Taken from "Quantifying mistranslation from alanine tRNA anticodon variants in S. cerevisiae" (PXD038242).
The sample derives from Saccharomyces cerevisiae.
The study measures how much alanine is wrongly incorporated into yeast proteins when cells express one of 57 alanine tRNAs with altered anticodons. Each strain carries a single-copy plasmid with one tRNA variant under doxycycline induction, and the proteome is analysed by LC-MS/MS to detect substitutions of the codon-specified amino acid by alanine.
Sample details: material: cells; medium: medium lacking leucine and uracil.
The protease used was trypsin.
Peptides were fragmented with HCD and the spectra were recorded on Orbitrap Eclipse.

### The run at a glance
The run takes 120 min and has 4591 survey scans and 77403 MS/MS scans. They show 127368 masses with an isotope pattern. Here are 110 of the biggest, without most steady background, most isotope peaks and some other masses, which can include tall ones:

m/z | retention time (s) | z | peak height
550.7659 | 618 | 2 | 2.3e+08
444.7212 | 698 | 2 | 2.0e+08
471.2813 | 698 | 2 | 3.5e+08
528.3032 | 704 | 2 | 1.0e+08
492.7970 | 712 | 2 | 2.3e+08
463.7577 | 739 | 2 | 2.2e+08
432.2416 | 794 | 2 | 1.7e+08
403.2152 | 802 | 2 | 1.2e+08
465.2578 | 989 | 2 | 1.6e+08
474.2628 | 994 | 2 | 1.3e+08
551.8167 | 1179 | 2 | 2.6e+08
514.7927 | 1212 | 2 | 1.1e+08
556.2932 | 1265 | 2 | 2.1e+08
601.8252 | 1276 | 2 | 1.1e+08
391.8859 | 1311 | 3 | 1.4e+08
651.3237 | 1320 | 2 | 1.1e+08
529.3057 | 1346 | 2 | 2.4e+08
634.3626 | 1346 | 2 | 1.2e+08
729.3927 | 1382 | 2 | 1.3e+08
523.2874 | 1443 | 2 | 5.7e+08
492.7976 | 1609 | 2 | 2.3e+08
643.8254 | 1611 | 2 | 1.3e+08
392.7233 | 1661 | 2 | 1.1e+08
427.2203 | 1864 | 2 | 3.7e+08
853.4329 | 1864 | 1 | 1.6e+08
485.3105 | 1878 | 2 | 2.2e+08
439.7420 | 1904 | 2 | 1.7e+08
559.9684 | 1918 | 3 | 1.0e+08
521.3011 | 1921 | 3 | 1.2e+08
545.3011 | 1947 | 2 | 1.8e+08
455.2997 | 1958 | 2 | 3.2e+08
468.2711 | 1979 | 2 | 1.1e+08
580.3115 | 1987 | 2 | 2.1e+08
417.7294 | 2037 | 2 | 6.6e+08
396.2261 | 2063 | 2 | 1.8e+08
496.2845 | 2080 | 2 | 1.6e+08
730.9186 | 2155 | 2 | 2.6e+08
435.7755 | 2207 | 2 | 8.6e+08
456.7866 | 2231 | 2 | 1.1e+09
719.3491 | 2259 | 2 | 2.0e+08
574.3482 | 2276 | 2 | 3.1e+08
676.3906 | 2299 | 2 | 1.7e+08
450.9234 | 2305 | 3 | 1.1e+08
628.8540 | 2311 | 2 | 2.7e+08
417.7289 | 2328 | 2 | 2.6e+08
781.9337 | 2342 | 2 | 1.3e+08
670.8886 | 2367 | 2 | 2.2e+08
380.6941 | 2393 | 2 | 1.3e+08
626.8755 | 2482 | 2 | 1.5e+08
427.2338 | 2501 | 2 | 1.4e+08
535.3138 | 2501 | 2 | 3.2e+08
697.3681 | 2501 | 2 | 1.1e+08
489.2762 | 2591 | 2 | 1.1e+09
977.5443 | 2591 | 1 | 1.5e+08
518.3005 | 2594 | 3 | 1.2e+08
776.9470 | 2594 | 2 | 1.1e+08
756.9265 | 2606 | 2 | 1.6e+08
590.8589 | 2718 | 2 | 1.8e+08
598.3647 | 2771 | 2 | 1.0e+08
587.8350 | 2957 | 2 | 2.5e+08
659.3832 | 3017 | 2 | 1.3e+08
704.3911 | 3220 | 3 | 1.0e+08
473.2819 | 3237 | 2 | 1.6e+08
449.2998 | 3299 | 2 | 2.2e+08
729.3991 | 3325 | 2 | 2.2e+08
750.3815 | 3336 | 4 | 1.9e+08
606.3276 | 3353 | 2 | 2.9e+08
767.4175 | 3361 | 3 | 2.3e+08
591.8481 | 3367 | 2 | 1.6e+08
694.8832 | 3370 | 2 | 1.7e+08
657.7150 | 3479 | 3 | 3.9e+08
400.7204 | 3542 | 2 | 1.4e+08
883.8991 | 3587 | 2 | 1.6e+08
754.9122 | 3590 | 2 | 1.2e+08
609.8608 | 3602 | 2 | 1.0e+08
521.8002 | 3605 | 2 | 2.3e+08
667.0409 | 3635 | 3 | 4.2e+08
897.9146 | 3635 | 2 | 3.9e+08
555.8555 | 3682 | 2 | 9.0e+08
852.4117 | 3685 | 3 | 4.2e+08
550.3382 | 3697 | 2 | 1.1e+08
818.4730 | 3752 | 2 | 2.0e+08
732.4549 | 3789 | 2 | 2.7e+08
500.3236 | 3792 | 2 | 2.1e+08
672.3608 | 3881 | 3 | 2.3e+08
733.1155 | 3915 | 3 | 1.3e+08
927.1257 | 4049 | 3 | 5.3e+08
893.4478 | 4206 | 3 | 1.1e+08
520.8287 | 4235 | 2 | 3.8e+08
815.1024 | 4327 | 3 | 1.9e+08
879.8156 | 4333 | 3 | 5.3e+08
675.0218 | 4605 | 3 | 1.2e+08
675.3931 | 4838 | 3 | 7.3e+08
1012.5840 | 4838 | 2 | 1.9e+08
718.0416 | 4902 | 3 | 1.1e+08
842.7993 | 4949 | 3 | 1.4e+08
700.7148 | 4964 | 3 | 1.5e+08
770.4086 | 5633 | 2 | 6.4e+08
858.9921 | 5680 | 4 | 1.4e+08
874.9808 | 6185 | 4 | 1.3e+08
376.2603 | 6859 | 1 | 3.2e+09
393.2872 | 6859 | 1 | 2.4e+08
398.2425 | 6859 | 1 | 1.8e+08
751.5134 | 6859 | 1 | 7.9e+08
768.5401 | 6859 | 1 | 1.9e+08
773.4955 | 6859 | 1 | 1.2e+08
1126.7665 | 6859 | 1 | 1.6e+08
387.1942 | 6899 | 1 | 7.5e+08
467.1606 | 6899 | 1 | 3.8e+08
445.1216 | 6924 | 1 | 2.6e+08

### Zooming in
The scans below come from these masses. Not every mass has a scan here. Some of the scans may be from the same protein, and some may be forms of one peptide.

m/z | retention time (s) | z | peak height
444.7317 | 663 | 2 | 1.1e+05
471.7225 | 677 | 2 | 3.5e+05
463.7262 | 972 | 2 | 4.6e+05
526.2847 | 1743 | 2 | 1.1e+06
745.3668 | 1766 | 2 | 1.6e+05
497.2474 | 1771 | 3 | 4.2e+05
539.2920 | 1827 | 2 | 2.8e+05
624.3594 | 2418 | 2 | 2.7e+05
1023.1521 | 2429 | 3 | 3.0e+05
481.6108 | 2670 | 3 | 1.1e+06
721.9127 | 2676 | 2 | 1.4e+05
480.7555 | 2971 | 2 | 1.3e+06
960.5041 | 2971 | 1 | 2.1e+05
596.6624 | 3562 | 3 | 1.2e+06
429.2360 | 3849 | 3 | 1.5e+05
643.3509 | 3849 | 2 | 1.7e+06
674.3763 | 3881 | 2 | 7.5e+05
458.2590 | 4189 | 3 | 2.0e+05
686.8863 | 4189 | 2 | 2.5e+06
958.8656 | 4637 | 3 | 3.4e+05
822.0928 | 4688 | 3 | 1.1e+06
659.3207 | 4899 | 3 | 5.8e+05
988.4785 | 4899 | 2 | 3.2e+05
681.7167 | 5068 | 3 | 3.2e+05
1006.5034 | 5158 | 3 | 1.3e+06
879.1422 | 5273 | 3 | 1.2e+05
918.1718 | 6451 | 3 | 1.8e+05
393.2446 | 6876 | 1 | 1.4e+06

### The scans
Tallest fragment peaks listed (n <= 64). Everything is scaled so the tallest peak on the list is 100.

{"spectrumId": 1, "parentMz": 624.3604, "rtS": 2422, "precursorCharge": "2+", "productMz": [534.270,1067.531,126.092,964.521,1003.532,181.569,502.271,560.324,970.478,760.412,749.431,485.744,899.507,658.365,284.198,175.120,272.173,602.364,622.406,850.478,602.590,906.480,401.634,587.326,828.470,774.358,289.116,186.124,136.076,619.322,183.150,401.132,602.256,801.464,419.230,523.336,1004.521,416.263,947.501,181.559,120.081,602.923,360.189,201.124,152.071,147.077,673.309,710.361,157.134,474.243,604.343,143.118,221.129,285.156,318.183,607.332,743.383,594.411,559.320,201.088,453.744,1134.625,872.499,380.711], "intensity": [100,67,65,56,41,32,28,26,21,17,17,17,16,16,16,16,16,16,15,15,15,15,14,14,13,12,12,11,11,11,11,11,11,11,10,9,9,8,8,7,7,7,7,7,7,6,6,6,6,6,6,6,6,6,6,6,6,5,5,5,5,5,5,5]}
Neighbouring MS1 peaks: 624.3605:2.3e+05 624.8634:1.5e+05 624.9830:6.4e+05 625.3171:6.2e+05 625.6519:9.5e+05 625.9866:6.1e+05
Sequence: IK(ac)NTFSVAK(ac)R
Confidence: 0.90
Alternatives: nothing close
From: S-methyl-5'-thioadenosine phosphorylase (MEU1, Q07938)
Assignments: y1 = 175.120 | y3 = 416.263 | y5 = 602.364 | y6 = 749.431 | y7 = 850.478 | y8 = 964.521 | y9 = 1134.625 | b2 = 284.198 | y8-NH3 = 947.501 | imm. F = 120.081 | imm. K(ac)-NH3 = 126.092 | imm. K(ac) = 143.118

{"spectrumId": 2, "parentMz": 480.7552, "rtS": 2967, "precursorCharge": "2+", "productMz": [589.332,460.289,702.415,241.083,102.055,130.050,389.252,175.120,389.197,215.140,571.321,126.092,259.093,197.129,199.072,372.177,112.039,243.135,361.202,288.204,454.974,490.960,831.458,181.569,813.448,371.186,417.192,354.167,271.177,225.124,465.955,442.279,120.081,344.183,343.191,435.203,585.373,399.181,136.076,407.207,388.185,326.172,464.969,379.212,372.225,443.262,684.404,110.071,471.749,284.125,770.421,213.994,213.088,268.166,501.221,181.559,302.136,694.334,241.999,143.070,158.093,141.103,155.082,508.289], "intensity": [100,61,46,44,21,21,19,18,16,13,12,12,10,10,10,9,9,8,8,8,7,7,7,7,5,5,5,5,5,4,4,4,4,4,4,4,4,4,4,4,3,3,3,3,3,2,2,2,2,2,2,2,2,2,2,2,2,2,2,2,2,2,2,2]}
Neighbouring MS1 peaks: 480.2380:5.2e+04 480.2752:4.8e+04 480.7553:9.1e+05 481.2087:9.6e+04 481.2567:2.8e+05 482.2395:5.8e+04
Sequence: (ac)-SELEATIR
Confidence: 0.99
Alternatives: nothing close
From: Assembly chaperone of RPL4 (ACL4, Q03771)
Assignments: y1 = 175.120 | y2 = 288.204 | y3 = 389.252 | y4 = 460.289 | y5 = 589.332 | y6 = 702.415 | y7 = 831.458 | b1 = 130.050 | b2 = 259.093 | b3 = 372.177 | b4 = 501.221 | y1-NH3 = 158.093 | y2-NH3 = 271.177 | y3-NH3 = 372.225 | y4-H2O = 442.279 | y4-NH3 = 443.262 | y5-H2O = 571.321 | y6-H2O = 684.404 | y7-H2O = 813.448 | b2-H2O = 241.083 | b3-H2O = 354.167 | a1 = 102.055 | a3 = 344.183 | p-H2O^2 = 471.749 | int TI-H2O = 197.129 | int TI = 215.140 | int EL-H2O = 225.124 | int EL = 243.135 | int EAT-H2O = 284.125 | int EAT = 302.136

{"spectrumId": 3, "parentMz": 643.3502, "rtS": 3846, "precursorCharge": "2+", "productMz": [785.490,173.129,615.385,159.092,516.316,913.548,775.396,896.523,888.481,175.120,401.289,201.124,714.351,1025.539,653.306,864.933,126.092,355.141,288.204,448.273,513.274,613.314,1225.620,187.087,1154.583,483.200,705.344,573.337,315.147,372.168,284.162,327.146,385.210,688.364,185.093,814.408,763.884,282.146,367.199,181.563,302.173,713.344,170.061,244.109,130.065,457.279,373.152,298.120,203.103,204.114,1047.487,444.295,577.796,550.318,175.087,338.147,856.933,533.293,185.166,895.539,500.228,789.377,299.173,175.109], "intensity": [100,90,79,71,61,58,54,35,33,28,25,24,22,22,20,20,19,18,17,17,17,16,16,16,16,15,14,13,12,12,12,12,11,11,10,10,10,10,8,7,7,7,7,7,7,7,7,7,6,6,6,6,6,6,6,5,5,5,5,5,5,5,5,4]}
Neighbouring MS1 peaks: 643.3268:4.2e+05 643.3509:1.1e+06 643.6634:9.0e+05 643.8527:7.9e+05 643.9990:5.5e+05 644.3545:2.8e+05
Sequence: EGWQK(ac)VDILR
Confidence: 0.99
Alternatives: nothing close
From: Probable alpha-1,6-mannosyltransferase MNN10 (MNN10, P50108)
Assignments: y1 = 175.120 | y2 = 288.204 | y3 = 401.289 | y4 = 516.316 | y5 = 615.385 | y6 = 785.490 | y7 = 913.548 | y7^2 = 457.279 | y8^2 = 550.318 | b3 = 373.152 | y7-H2O = 895.539 | y7-NH3 = 896.523 | y7-H2O^2 = 448.273 | b3-H2O = 355.141 | b4-H2O = 483.200 | b5-H2O = 653.306 | int GW = 244.109 | int QK(ac) = 299.173 | int WQ = 315.147 | int GWQ = 372.168 | int K(ac)VD = 385.210 | imm. K(ac)-NH3 = 126.092 | imm. W = 159.092

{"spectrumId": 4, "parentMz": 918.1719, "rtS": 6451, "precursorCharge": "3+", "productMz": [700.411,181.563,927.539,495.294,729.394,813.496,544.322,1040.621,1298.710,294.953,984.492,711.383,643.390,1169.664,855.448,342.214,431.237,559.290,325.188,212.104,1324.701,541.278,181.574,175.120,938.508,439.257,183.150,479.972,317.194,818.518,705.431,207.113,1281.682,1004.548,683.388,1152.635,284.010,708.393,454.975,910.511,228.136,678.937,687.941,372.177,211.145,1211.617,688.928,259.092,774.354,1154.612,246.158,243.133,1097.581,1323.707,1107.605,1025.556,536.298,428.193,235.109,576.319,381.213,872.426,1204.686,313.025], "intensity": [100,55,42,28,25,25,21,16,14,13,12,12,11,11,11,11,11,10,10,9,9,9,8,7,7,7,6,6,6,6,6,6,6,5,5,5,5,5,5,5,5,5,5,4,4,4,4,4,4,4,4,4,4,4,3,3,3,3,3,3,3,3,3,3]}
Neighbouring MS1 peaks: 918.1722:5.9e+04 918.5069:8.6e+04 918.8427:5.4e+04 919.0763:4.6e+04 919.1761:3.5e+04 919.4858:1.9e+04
Sequence: SFPNLK(ac)PLLDSSLEELNIGVLNAAR
Confidence: 0.99
Alternatives: nothing close
From: Protein SDS23 (SDS23, P53172)
Assignments: y1 = 175.120 | y2 = 246.158 | y3 = 317.194 | y4 = 431.237 | y5 = 544.322 | y6 = 643.390 | y7 = 700.411 | y8 = 813.496 | y9 = 927.539 | y10 = 1040.621 | y11 = 1169.664 | y12 = 1298.710 | b2 = 235.109 | b5 = 559.290 | b6 = 729.394 | y7-NH3 = 683.388 | y9-NH3 = 910.511 | y11-NH3 = 1152.635 | y12-NH3 = 1281.682 | b4-H2O = 428.193 | b5-H2O = 541.278 | b6-H2O = 711.383 | b12-H2O = 1323.707 | a2 = 207.113 | int PL-CO = 183.150 | int PL = 211.145 | int PN = 212.104 | int NL = 228.136 | int LE = 243.133 | int EE = 259.092 | int PNL = 325.188 | int LEE = 372.177 | int PLLD = 439.257 | int PNLK(ac) = 495.294 | int PNLK(ac)PL = 705.431

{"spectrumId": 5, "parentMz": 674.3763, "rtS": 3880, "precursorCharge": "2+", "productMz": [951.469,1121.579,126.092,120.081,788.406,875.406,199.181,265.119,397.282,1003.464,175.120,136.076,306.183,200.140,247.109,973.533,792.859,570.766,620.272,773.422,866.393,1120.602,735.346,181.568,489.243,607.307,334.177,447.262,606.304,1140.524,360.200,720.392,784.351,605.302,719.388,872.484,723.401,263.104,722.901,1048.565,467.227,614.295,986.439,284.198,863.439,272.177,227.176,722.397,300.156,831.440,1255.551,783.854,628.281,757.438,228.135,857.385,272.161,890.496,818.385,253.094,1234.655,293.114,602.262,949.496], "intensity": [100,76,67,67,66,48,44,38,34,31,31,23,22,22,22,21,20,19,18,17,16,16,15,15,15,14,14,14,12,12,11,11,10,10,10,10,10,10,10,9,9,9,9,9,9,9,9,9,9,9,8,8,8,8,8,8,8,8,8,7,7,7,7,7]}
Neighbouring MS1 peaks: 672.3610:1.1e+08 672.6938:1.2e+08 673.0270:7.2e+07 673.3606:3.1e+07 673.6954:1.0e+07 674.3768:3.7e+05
Sequence: LIK(ac)YLWENAR
Confidence: 0.99
Alternatives: nothing close
From: Protein SDS23 (SDS23, P53172)
Assignments: y1 = 175.120 | y3 = 360.200 | y4 = 489.243 | y6 = 788.406 | y7 = 951.469 | y8 = 1121.579 | y9 = 1234.655 | b2 = 227.176 | b3 = 397.282 | a2 = 199.181 | int IK(ac)Y = 447.262 | imm. K(ac)-NH3 = 126.092 | imm. Y = 136.076
Likely also present: EYFDTLDHQGGFFYER/3 at m/z 675.30, with b2 = 293.114 | y3 = 467.227 | y4 = 614.295 | y6 = 818.385 | y7 = 875.406 | y8 = 1003.464 | y9 = 1140.524 | y10 = 1255.551

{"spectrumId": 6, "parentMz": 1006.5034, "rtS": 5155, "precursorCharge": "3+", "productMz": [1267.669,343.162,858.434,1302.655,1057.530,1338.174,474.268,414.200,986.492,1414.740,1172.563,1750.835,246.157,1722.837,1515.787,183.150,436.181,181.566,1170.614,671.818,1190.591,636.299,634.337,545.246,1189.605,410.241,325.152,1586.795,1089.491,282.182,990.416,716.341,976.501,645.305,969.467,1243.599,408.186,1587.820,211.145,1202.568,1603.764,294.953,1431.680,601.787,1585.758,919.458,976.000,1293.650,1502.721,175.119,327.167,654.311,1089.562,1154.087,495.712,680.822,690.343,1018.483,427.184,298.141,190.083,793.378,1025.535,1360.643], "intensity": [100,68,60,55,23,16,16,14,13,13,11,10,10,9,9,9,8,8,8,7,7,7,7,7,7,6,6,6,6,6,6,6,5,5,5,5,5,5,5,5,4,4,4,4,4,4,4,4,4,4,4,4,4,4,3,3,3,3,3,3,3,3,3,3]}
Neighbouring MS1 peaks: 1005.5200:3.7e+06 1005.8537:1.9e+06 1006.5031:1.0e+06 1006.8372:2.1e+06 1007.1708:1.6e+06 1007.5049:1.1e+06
Sequence: no peptide assigned

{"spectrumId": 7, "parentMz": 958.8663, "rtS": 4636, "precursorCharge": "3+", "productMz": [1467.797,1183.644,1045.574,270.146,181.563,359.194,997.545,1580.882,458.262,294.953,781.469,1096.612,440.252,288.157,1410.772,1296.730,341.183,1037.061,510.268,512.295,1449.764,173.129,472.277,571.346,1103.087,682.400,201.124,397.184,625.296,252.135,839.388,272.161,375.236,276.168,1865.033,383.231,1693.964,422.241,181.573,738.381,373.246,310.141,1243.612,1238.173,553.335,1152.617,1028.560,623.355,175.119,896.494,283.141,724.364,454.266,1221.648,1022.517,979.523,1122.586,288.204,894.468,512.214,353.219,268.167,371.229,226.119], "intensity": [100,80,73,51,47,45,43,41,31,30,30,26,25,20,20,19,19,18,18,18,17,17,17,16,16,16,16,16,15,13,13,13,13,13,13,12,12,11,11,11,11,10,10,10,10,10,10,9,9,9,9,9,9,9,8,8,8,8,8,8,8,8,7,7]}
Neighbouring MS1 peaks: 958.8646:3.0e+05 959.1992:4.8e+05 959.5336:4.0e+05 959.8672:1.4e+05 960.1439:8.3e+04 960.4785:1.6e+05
Sequence: ISSIAVVDPQGNLIGNISVTDVK(ac)HVTR
Confidence: 0.98
Alternatives: nothing close
From: Protein SDS23 (SDS23, P53172)
Assignments: y1 = 175.119 | y2 = 276.168 | y3 = 375.236 | y4 = 512.295 | y5 = 682.400 | y6 = 781.469 | y7 = 896.494 | y8 = 997.545 | y9 = 1096.612 | y10 = 1183.644 | y11 = 1296.730 | y12 = 1410.772 | y13 = 1467.797 | y14 = 1580.882 | y15 = 1693.964 | y17 = 1865.033 | y19^2 = 1045.574 | y20^2 = 1103.087 | y21^2 = 1152.617 | b2 = 201.124 | b3 = 288.157 | b5 = 472.277 | b6 = 571.346 | y19-NH3^2 = 1037.061 | b3-H2O = 270.146 | b4-H2O = 383.231 | b5-H2O = 454.266 | b6-H2O = 553.335 | a2 = 173.129 | int PQ = 226.119 | int SIA = 272.161 | int PQG = 283.141 | int SSIA = 359.194 | int SIAV = 371.229 | int PQGN = 397.184 | int PQGNL = 510.268 | int PQGNLI = 623.355

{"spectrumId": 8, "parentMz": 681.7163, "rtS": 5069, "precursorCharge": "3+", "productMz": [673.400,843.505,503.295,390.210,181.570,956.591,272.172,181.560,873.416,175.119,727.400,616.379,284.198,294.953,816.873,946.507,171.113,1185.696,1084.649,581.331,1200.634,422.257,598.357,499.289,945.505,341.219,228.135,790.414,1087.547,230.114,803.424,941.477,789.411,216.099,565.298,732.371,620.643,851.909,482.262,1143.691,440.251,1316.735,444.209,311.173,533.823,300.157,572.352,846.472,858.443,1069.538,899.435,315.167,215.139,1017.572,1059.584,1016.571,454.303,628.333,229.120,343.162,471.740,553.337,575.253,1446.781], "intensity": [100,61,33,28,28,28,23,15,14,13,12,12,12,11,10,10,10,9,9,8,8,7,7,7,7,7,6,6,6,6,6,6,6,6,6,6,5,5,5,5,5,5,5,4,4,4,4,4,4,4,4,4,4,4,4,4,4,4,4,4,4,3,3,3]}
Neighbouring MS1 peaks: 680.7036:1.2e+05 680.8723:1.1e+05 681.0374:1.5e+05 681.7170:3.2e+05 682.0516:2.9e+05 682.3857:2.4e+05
Sequence: VAITNVEMTQIK(ac)GILSQR
Confidence: 0.99
Alternatives: nothing close
From: Protein SDS23 (SDS23, P53172)
Assignments: y1 = 175.119 | y3 = 390.210 | y4 = 503.295 | y5 = 616.379 | y6 = 673.400 | y7 = 843.505 | y7^2 = 422.257 | y8 = 956.591 | y9 = 1084.649 | y10 = 1185.696 | y11 = 1316.735 | b2 = 171.113 | b3 = 284.198 | b5 = 499.289 | b6 = 598.357 | b7 = 727.400 | b8 = 858.443 | b10 = 1087.547 | b11 = 1200.634 | y9-H2O^2 = 533.823 | b5-NH3 = 482.262 | b6-NH3 = 581.331 | b9-H2O = 941.477 | b10-H2O = 1069.538 | int IT = 215.139 | int TN = 216.099 | int K(ac)G = 228.135 | int VE = 229.120 | int TQ = 230.114 | int TNV = 315.167 | int IK(ac)G = 341.219 | int NVE = 343.162 | int TNVE = 444.209 | int IK(ac)GI = 454.303

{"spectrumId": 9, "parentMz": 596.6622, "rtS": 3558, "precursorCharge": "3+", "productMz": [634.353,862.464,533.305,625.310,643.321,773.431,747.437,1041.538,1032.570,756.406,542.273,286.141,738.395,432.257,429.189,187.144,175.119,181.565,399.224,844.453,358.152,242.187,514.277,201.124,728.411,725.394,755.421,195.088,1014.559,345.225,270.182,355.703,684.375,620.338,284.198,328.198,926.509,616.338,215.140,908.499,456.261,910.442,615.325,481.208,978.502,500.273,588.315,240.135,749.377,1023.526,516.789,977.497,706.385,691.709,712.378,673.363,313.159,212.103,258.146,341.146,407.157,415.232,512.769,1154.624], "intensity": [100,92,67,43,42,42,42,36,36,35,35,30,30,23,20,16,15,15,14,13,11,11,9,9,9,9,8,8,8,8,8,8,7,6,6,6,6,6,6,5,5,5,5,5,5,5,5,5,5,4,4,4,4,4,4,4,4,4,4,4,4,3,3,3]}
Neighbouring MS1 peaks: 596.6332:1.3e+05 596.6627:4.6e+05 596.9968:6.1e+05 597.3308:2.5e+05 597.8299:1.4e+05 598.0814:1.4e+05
Sequence: HGYALTIK(ac)DLTTSK(ac)R
Confidence: 0.90
Alternatives: nothing close
From: Probable alpha-1,6-mannosyltransferase MNN10 (MNN10, P50108)
Assignments: y1 = 175.119 | y2 = 345.225 | y3 = 432.257 | y4 = 533.305 | y5 = 634.353 | y6 = 747.437 | y7 = 862.464 | y8 = 1032.570 | y8^2 = 516.789 | b2 = 195.088 | b3 = 358.152 | b4 = 429.189 | b5 = 542.273 | b6 = 643.321 | b7 = 756.406 | b8 = 926.509 | b9 = 1041.538 | b10 = 1154.624 | y2-NH3 = 328.198 | y3-NH3 = 415.232 | y5-H2O = 616.338 | y7-H2O = 844.453 | y8-H2O = 1014.559 | b6-H2O = 625.310 | b6-H2O^2 = 313.159 | b7-H2O = 738.395 | b8-H2O = 908.499 | b9-H2O = 1023.526 | a5 = 514.277 | a6 = 615.325 | a7 = 728.411 | int LT-CO = 187.144 | int LT = 215.140 | int SK(ac)-H2O = 240.135 | int SK(ac) = 258.146 | int IK(ac) = 284.198 | int K(ac)D = 286.141 | int IK(ac)D = 399.224 | int TIK(ac)D = 500.273

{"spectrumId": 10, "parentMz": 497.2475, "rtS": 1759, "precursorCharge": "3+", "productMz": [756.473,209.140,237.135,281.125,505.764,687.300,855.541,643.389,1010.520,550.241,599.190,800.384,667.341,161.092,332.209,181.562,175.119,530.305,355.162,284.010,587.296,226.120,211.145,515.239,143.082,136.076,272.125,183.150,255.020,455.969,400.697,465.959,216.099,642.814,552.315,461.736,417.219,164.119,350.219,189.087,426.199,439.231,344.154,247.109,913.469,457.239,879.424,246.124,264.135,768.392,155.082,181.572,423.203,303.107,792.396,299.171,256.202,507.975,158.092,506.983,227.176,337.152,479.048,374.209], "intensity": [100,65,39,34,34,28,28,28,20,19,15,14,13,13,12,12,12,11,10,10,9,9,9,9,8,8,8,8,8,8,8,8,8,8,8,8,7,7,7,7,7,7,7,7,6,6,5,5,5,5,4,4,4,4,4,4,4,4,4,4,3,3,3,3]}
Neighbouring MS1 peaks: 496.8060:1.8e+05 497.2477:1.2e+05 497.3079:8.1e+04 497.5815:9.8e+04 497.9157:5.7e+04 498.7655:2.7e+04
Sequence: TSQYPLLHNTC(cam)R
Confidence: 0.99
Alternatives: nothing close
From: Protein SDS23 (SDS23, P53172)
Assignments: y1 = 175.119 | y4 = 550.241 | y5 = 687.300 | y5^2 = 344.154 | y6 = 800.384 | y6^2 = 400.697 | y7 = 913.469 | y7^2 = 457.239 | y8 = 1010.520 | y8^2 = 505.764 | y9^2 = 587.296 | b2 = 189.087 | y1-NH3 = 158.092 | y10-NH3^2 = 642.814 | a2 = 161.092 | int YPL = 374.209 | imm. Y = 136.076
Likely also present: HVILLANGR/2 at m/z 496.81, with b2 = 237.135 | b3 = 350.219 | y4 = 417.219 | y5 = 530.305 | y6 = 643.389 | y7 = 756.473 | y8 = 855.541

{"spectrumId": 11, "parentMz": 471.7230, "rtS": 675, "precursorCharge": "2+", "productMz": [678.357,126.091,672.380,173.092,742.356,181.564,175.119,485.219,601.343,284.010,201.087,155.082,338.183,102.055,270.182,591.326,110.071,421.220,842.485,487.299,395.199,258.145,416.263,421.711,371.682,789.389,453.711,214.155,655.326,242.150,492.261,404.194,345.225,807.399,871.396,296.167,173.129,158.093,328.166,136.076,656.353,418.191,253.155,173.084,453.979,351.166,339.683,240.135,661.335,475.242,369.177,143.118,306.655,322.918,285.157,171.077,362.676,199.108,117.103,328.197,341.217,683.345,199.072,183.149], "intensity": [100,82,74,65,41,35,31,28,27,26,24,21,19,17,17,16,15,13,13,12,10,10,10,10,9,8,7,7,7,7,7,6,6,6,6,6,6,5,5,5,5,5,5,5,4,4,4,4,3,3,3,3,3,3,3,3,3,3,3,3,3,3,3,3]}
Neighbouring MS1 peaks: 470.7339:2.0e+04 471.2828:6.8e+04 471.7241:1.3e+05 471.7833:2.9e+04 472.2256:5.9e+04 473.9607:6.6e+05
Sequence: AESK(ac)M(ox)YR
Confidence: 0.99
Alternatives: nothing close
From: S-methyl-5'-thioadenosine phosphorylase (MEU1, Q07938)
Assignments: y1 = 175.119 | y2 = 338.183 | y3 = 485.219 | y4 = 655.326 | y4^2 = 328.166 | y5 = 742.356 | y5^2 = 371.682 | y6 = 871.396 | b2 = 201.087 | y1-NH3 = 158.093 | y3-CH4SO = 421.220 | y4-CH4SO = 591.326 | y4-CH4SO^2 = 296.167 | y5-CH4SO = 678.357 | y5-CH4SO^2 = 339.683 | y5-H2O^2 = 362.676 | y6-CH4SO = 807.399 | a2 = 173.092 | imm. E = 102.055 | imm. K(ac)-NH3 = 126.091 | imm. Y = 136.076 | imm. K(ac) = 143.118

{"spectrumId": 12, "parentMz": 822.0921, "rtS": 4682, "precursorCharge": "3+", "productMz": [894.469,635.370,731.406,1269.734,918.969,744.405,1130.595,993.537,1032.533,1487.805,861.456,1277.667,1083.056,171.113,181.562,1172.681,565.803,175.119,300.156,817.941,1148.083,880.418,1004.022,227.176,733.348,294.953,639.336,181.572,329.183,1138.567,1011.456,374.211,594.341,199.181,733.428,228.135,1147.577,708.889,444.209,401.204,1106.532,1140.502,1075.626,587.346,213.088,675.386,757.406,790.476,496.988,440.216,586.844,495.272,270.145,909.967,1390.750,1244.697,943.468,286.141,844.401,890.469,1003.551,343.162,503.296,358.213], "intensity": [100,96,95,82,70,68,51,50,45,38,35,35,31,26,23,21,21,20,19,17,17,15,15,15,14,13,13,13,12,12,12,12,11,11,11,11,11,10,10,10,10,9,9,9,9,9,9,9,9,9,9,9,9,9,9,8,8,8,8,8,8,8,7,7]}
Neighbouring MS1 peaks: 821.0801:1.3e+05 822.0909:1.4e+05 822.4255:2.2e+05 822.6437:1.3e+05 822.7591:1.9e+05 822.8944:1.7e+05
Sequence: GLETGK(ac)DSFPIFHVYPTSSLAR
Confidence: 0.99
Alternatives: nothing close
From: Protein SDS23 (SDS23, P53172)
Assignments: y1 = 175.119 | y7 = 731.406 | y8 = 894.469 | y9 = 993.537 | y10 = 1130.595 | y10^2 = 565.803 | y11 = 1277.667 | y11^2 = 639.336 | y12 = 1390.750 | y13 = 1487.805 | y13^2 = 744.405 | y14^2 = 817.941 | y15^2 = 861.456 | y16^2 = 918.969 | y17^2 = 1004.022 | y18^2 = 1032.533 | y19^2 = 1083.056 | y20^2 = 1147.577 | b2 = 171.113 | b3 = 300.156 | b4 = 401.204 | y16-H2O^2 = 909.967 | y20-H2O^2 = 1138.567 | b5-H2O = 440.216 | int GK(ac) = 228.135 | int K(ac)D = 286.141 | int TGK(ac) = 329.183 | int GK(ac)D = 343.162 | int FPI = 358.213 | int TGK(ac)D = 444.209 | int PIFH = 495.272 | int PIFHV = 594.341 | int PIFHVY = 757.406 | y20^2 M+1 = 1148.083

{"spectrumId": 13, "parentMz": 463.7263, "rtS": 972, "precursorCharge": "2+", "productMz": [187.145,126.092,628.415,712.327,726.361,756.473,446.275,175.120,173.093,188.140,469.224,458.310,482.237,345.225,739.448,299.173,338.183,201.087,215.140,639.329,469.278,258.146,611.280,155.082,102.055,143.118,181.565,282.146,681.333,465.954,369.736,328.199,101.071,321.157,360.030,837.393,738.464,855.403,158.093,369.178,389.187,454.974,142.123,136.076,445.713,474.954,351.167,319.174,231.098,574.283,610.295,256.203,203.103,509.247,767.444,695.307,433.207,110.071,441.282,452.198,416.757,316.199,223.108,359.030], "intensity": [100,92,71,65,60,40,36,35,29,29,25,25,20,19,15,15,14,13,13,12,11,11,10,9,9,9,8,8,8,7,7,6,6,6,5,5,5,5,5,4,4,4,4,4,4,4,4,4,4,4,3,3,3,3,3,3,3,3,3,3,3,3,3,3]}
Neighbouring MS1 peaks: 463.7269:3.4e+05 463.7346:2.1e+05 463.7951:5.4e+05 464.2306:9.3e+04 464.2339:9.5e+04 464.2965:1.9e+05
Relative to scan 11, this peptide measures about 15.99 Da lighter. The peaks in common include that scan's b2, y1 and y2. Moved by the same mass: that scan's y3 to 469.224, y4 to 639.329, y5 to 726.361, y6 to 855.403.
Sequence: AESK(ac)MYR
Confidence: 0.99
Alternatives: nothing close
From: S-methyl-5'-thioadenosine phosphorylase (MEU1, Q07938)
Assignments: y1 = 175.120 | y2 = 338.183 | y3 = 469.224 | y4 = 639.329 | y5 = 726.361 | y6 = 855.403 | b2 = 201.087 | y1-NH3 = 158.093 | y2-NH3 = 321.157 | y3-NH3 = 452.198 | y6-H2O = 837.393 | a2 = 173.093 | int SK(ac)M = 389.187 | imm. E = 102.055 | imm. K(ac)-NH3 = 126.092 | imm. Y = 136.076 | imm. K(ac) = 143.118

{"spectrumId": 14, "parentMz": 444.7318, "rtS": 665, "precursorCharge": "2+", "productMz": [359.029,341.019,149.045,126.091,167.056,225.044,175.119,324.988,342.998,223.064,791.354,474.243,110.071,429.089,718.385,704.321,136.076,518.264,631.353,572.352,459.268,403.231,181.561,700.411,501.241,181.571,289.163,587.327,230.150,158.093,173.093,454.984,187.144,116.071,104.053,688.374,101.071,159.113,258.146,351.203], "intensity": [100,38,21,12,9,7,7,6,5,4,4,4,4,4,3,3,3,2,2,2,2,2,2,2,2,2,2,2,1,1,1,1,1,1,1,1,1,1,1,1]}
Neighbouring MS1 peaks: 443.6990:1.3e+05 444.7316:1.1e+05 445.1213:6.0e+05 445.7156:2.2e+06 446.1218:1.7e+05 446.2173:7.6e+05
Sequence: EATLNNAR
Confidence: 0.85
Alternatives: nothing close
From: Transcription factor IIIB 70 kDa subunit (BRF1, P29056)
Assignments: y1 = 175.119 | y4 = 474.243 | y5 = 587.327 | y6 = 688.374 | y1-NH3 = 158.093 | a2 = 173.093

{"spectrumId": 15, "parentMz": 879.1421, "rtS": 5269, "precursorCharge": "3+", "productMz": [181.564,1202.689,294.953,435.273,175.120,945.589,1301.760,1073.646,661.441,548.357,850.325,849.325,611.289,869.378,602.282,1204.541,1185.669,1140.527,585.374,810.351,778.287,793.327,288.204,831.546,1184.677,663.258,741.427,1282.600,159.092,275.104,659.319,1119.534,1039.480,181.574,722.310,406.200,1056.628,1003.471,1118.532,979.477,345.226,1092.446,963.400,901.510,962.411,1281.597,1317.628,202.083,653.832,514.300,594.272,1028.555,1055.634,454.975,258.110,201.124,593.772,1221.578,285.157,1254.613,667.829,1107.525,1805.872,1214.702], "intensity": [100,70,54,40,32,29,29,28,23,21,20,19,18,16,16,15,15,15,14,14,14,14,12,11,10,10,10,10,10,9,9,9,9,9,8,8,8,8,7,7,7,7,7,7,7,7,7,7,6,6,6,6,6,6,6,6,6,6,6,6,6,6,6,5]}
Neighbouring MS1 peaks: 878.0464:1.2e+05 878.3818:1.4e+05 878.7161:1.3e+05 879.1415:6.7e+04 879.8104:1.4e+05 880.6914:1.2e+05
Sequence: QEWQHTPLSNLVEQNK(ac)LIFIR
Confidence: 0.99
Alternatives: nothing close
From: Protein SDS23 (SDS23, P53172)
Assignments: y1 = 175.120 | y2 = 288.204 | y3 = 435.273 | y4 = 548.357 | y5 = 661.441 | y6 = 831.546 | y7 = 945.589 | y8 = 1073.646 | y9 = 1202.689 | y10 = 1301.760 | b2 = 258.110 | b6 = 810.351 | b9 = 1107.525 | b10 = 1221.578 | b10^2 = 611.289 | b11^2 = 667.829 | y8-NH3 = 1056.628 | y9-H2O = 1184.677 | y9-NH3 = 1185.669 | b6-NH3 = 793.327 | b8-NH3 = 1003.471 | b10-NH3 = 1204.541 | b10-H2O^2 = 602.282 | b11-NH3 = 1317.628 | b11-NH3^2 = 659.319 | b16-NH3^2 = 979.477 | int LS = 201.124 | int SN = 202.083 | int NK(ac) = 285.157 | imm. W = 159.092

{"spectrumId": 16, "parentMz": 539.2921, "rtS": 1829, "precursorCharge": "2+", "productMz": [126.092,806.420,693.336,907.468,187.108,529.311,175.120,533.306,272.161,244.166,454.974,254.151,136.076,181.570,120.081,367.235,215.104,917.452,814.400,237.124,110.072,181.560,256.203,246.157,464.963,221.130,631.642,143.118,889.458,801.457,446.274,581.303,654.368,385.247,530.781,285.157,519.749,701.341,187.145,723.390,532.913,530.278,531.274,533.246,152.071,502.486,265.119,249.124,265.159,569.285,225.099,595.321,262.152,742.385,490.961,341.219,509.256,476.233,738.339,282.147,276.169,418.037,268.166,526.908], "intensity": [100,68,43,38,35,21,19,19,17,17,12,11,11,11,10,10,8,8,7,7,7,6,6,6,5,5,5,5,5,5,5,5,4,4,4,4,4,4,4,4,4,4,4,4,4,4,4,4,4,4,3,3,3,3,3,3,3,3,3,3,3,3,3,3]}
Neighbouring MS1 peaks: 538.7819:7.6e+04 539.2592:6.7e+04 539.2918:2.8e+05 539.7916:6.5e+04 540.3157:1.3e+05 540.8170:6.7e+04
Sequence: K(ac)TLC(cam)SSLAR
Confidence: 0.99
Alternatives: nothing close
From: Probable alpha-1,6-mannosyltransferase MNN10 (MNN10, P50108)
Assignments: y1 = 175.120 | y2 = 246.157 | y4 = 446.274 | y5 = 533.306 | y6 = 693.336 | y7 = 806.420 | y8 = 907.468 | b2 = 272.161 | b3 = 385.247 | y8-H2O = 889.458 | b2-H2O = 254.151 | b3-H2O = 367.235 | a1 = 143.118 | a2 = 244.166 | p-NH3^2 = 530.781 | imm. K(ac)-NH3 = 126.092

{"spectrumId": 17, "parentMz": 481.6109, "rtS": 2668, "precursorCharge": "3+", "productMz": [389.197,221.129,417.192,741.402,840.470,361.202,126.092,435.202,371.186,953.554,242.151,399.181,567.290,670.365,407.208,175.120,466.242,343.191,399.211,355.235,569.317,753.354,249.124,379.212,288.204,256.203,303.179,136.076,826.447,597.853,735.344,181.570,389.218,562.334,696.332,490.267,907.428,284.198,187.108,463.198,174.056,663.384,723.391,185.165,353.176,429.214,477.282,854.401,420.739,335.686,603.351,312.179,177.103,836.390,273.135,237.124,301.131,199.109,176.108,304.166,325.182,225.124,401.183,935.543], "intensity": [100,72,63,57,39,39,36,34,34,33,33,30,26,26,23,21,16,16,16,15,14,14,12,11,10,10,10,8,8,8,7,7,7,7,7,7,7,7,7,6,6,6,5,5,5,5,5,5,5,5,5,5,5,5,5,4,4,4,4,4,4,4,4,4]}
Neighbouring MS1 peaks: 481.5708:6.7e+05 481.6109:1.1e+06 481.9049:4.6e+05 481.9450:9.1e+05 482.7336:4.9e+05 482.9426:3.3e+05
Sequence: TFAK(ac)LVATK(ac)SHR
Confidence: 0.90
Alternatives: nothing close
From: Protein SDS23 (SDS23, P53172)
Assignments: y1 = 175.120 | y2 = 312.179 | y3 = 399.211 | y4 = 569.317 | y5 = 670.365 | y5^2 = 335.686 | y6 = 741.402 | y7 = 840.470 | y7^2 = 420.739 | y8 = 953.554 | y8^2 = 477.282 | y9^2 = 562.334 | y10^2 = 597.853 | b2 = 249.124 | b4 = 490.267 | b5 = 603.351 | y6-H2O = 723.391 | y8-H2O = 935.543 | b4-NH3^2 = 237.124 | a2 = 221.129 | int LVA = 284.198 | int AK(ac)L = 355.235 | int FAK(ac) = 389.218 | imm. K(ac)-NH3 = 126.092

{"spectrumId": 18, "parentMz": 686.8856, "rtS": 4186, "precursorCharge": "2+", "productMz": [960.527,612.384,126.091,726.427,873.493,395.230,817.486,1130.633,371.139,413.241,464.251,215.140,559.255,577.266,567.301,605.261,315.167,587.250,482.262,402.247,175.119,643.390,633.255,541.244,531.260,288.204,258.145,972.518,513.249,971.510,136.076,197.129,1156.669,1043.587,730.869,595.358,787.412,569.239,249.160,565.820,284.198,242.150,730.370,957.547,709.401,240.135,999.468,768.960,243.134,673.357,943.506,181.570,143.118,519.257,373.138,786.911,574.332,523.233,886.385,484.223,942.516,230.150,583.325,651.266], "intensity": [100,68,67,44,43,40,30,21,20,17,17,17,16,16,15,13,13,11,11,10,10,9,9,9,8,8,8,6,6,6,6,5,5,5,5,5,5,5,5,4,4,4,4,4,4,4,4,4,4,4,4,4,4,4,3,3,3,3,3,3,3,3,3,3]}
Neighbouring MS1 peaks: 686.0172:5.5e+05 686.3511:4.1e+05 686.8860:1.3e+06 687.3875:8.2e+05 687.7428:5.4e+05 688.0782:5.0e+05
Sequence: ELK(ac)SFNPLNLR
Confidence: 0.99
Alternatives: nothing close
From: Probable alpha-1,6-mannosyltransferase MNN10 (MNN10, P50108)
Assignments: y1 = 175.119 | y2 = 288.204 | y3 = 402.247 | y5 = 612.384 | y6 = 726.427 | y7 = 873.493 | y8 = 960.527 | y9 = 1130.633 | y9^2 = 565.820 | b2 = 243.134 | b3 = 413.241 | y5-NH3 = 595.358 | y6-NH3 = 709.401 | y8-H2O = 942.516 | y8-NH3 = 943.506 | b3-H2O = 395.230 | b4-H2O = 482.262 | b5-H2O^2 = 315.167 | a2 = 215.140 | int K(ac)S-CO = 230.150 | int K(ac)S-H2O = 240.135 | int K(ac)S = 258.145 | int LK(ac) = 284.198 | int K(ac)SFN = 519.257 | imm. K(ac)-NH3 = 126.091 | imm. K(ac) = 143.118

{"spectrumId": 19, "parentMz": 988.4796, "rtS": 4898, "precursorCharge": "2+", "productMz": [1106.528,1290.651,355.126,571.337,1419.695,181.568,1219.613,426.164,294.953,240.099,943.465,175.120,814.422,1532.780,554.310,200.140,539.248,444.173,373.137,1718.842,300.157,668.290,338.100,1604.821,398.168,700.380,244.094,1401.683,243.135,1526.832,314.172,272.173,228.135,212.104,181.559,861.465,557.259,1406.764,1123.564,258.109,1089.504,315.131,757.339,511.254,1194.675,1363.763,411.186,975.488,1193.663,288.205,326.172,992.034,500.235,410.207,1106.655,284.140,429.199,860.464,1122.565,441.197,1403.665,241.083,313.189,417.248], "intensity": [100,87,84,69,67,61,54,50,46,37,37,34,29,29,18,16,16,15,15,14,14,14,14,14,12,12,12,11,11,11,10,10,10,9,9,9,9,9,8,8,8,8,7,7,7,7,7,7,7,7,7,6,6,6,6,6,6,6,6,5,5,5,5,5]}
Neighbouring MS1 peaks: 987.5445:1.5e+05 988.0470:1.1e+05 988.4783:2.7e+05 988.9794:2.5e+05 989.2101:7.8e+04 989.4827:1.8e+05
Sequence: EQDALEALYENEPWIR
Confidence: 0.99
Alternatives: nothing close
From: Probable alpha-1,6-mannosyltransferase MNN10 (MNN10, P50108)
Assignments: y1 = 175.120 | y2 = 288.205 | y4 = 571.337 | y5 = 700.380 | y6 = 814.422 | y7 = 943.465 | y8 = 1106.528 | y9 = 1219.613 | y10 = 1290.651 | y11 = 1419.695 | y12 = 1532.780 | y14 = 1718.842 | b2 = 258.109 | b3 = 373.137 | b4 = 444.173 | b5 = 557.259 | b7 = 757.339 | y4-NH3 = 554.310 | y8-NH3 = 1089.504 | y11-H2O = 1401.683 | b2-H2O = 240.099 | b2-NH3 = 241.083 | b3-H2O = 355.126 | b4-H2O = 426.164 | b5-H2O = 539.248 | b6-H2O = 668.290 | int LE = 243.135 | int QD = 244.094 | int PW = 284.140 | int DAL = 300.157 | int ALE = 314.172 | int QDA = 315.131 | int DALE = 429.199

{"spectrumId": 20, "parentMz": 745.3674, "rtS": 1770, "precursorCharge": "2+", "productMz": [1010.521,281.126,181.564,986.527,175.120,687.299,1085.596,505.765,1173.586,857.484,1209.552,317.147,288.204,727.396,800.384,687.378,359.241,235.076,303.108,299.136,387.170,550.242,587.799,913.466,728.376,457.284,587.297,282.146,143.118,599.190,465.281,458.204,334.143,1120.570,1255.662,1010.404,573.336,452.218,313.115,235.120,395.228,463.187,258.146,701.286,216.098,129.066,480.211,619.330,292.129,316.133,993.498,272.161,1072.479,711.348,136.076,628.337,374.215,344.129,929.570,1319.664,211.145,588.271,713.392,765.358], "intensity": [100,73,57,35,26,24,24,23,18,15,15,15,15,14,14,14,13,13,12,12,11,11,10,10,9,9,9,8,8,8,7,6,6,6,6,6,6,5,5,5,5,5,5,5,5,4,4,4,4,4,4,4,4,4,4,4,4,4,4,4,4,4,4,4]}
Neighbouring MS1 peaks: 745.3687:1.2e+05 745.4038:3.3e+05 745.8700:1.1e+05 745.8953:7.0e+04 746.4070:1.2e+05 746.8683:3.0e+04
Same neutral mass as scan 10, in a different charge state and at about the same time. Shared peaks include that scan's y1, y4, y5, y6, y7, y8, y8^2 and y9^2.
Sequence: TSQYPLLHNTC(cam)R
Confidence: 0.99
Alternatives: nothing close
From: Protein SDS23 (SDS23, P53172)
Assignments: y1 = 175.120 | y4 = 550.242 | y5 = 687.299 | y6 = 800.384 | y7 = 913.466 | y8 = 1010.521 | y8^2 = 505.765 | y9 = 1173.586 | y9^2 = 587.297 | b3 = 317.147 | b4 = 480.211 | y8-NH3 = 993.498 | b3-H2O = 299.136 | b4-NH3 = 463.187 | a4 = 452.218 | imm. Y = 136.076 | y9^2 M+1 = 587.799

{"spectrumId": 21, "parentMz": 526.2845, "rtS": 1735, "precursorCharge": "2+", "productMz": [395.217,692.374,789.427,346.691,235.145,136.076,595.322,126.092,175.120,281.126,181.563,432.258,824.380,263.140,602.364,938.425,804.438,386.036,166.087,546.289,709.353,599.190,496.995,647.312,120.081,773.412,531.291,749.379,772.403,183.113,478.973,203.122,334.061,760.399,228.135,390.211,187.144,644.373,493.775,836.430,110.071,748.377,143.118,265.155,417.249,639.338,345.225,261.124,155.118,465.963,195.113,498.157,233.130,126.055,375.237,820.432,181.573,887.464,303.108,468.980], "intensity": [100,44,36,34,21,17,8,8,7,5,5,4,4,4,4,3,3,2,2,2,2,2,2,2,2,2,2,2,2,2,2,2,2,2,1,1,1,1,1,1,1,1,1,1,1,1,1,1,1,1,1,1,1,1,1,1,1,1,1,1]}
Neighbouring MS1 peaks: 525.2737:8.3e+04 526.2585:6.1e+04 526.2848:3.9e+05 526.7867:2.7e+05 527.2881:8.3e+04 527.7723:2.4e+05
Sequence: YVPPYSK(ac)R
Confidence: 0.99
Alternatives: nothing close
From: Probable alpha-1,6-mannosyltransferase MNN10 (MNN10, P50108)
Assignments: y1 = 175.120 | y2 = 345.225 | y3 = 432.258 | y4 = 595.322 | y5 = 692.374 | y5^2 = 346.691 | y6 = 789.427 | y6^2 = 395.217 | b2 = 263.140 | y6-NH3 = 772.403 | a2 = 235.145 | int PP = 195.113 | int PY-CO = 233.130 | int PY = 261.124 | imm. K(ac)-NH3 = 126.092 | imm. Y = 136.076 | imm. K(ac) = 143.118

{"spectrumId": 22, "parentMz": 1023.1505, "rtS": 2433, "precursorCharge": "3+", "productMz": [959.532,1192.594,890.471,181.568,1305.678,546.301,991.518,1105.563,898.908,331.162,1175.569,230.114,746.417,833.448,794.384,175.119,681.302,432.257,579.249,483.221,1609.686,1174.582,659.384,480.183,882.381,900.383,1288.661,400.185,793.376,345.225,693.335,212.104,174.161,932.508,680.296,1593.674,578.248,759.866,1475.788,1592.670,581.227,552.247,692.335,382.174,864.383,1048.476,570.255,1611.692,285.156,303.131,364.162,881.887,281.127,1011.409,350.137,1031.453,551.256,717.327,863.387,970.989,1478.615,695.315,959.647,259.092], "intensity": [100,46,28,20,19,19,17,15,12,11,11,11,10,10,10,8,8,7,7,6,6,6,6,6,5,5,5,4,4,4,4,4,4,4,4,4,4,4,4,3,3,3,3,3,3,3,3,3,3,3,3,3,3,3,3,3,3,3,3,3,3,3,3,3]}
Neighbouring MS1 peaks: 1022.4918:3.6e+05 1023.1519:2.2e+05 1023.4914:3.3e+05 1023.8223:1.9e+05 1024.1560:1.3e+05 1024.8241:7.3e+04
Sequence: NPSTTSFQGQNSNDNK(ac)LSNTGSSINSK(ac)R
Confidence: 0.90
Alternatives: nothing close
From: Probable alpha-1,6-mannosyltransferase MNN10 (MNN10, P50108)
Assignments: y1 = 175.119 | y2 = 345.225 | y3 = 432.257 | y4 = 546.301 | y5 = 659.384 | y6 = 746.417 | y7 = 833.448 | y8 = 890.471 | y9 = 991.518 | y10 = 1105.563 | y11 = 1192.594 | y12 = 1305.678 | y13 = 1475.788 | b2 = 212.104 | b4 = 400.185 | b8 = 863.387 | b10 = 1048.476 | b14 = 1478.615 | b15 = 1592.670 | b16^2 = 881.887 | y11-H2O = 1174.582 | y11-NH3 = 1175.569 | y12-NH3 = 1288.661 | b3-H2O = 281.127 | b4-H2O = 382.174 | b5-H2O = 483.221 | b6-H2O = 570.255 | b7-H2O = 717.327 | b10-NH3 = 1031.453 | int NK(ac) = 285.156 | int SNT = 303.131 | b16^2 M+1 = 882.381 | b15 M+1 = 1593.674

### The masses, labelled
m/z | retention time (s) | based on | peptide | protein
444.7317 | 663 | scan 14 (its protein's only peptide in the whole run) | EATLNNAR | BRF1 (rests on one peptide)
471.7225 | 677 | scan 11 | AESK(ac)M(ox)YR | MEU1
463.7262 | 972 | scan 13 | AESK(ac)MYR | MEU1
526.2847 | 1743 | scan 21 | YVPPYSK(ac)R | MNN10
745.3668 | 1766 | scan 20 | TSQYPLLHNTC(cam)R | SDS23
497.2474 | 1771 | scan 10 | TSQYPLLHNTC(cam)R | SDS23
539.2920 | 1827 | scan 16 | K(ac)TLC(cam)SSLAR | MNN10
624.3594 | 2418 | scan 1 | IK(ac)NTFSVAK(ac)R | MEU1
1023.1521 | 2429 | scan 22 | NPSTTSFQGQNSNDNK(ac)LSNTGSSINSK(ac)R | MNN10
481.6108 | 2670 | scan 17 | TFAK(ac)LVATK(ac)SHR | SDS23
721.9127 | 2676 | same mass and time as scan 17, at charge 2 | TFAK(ac)LVATK(ac)SHR | SDS23
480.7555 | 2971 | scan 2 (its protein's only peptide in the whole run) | (ac)-SELEATIR | ACL4 (rests on one peptide)
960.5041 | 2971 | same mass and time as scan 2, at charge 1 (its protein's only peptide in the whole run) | (ac)-SELEATIR | ACL4 (rests on one peptide)
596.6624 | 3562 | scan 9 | HGYALTIK(ac)DLTTSK(ac)R | MNN10
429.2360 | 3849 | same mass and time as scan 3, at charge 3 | EGWQK(ac)VDILR | MNN10
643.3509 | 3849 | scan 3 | EGWQK(ac)VDILR | MNN10
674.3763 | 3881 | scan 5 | LIK(ac)YLWENAR | SDS23
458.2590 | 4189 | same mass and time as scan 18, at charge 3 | ELK(ac)SFNPLNLR | MNN10
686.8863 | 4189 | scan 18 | ELK(ac)SFNPLNLR | MNN10
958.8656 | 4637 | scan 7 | ISSIAVVDPQGNLIGNISVTDVK(ac)HVTR | SDS23
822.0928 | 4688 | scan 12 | GLETGK(ac)DSFPIFHVYPTSSLAR | SDS23
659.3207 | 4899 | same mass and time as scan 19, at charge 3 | EQDALEALYENEPWIR | MNN10
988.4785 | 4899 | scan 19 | EQDALEALYENEPWIR | MNN10
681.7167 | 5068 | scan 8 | VAITNVEMTQIK(ac)GILSQR | SDS23
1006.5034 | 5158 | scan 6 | unknown | -
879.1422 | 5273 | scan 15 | QEWQHTPLSNLVEQNK(ac)LIFIR | SDS23
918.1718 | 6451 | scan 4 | SFPNLK(ac)PLLDSSLEELNIGVLNAAR | SDS23
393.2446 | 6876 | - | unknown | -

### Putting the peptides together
- Scans 1, 11 and 13: 2 peptides of S-methyl-5'-thioadenosine phosphorylase (MEU1, Q07938). These scans cover residues 4-13 and 215-221 of its 337 residues.
- Scans 3, 9, 16, 18, 19, 21 and 22: 7 peptides of Probable alpha-1,6-mannosyltransferase MNN10 (MNN10, P50108). These scans cover residues 41-49, 75-110, 160-174, 181-190, 233-243 and 303-318 of its 393 residues.
- Scans 4, 5, 7, 8, 10, 12, 15, 17 and 20: 8 peptides of Protein SDS23 (SDS23, P53172). These scans cover residues 90-110, 214-231, 233-267, 298-336 and 347-380 of its 527 residues.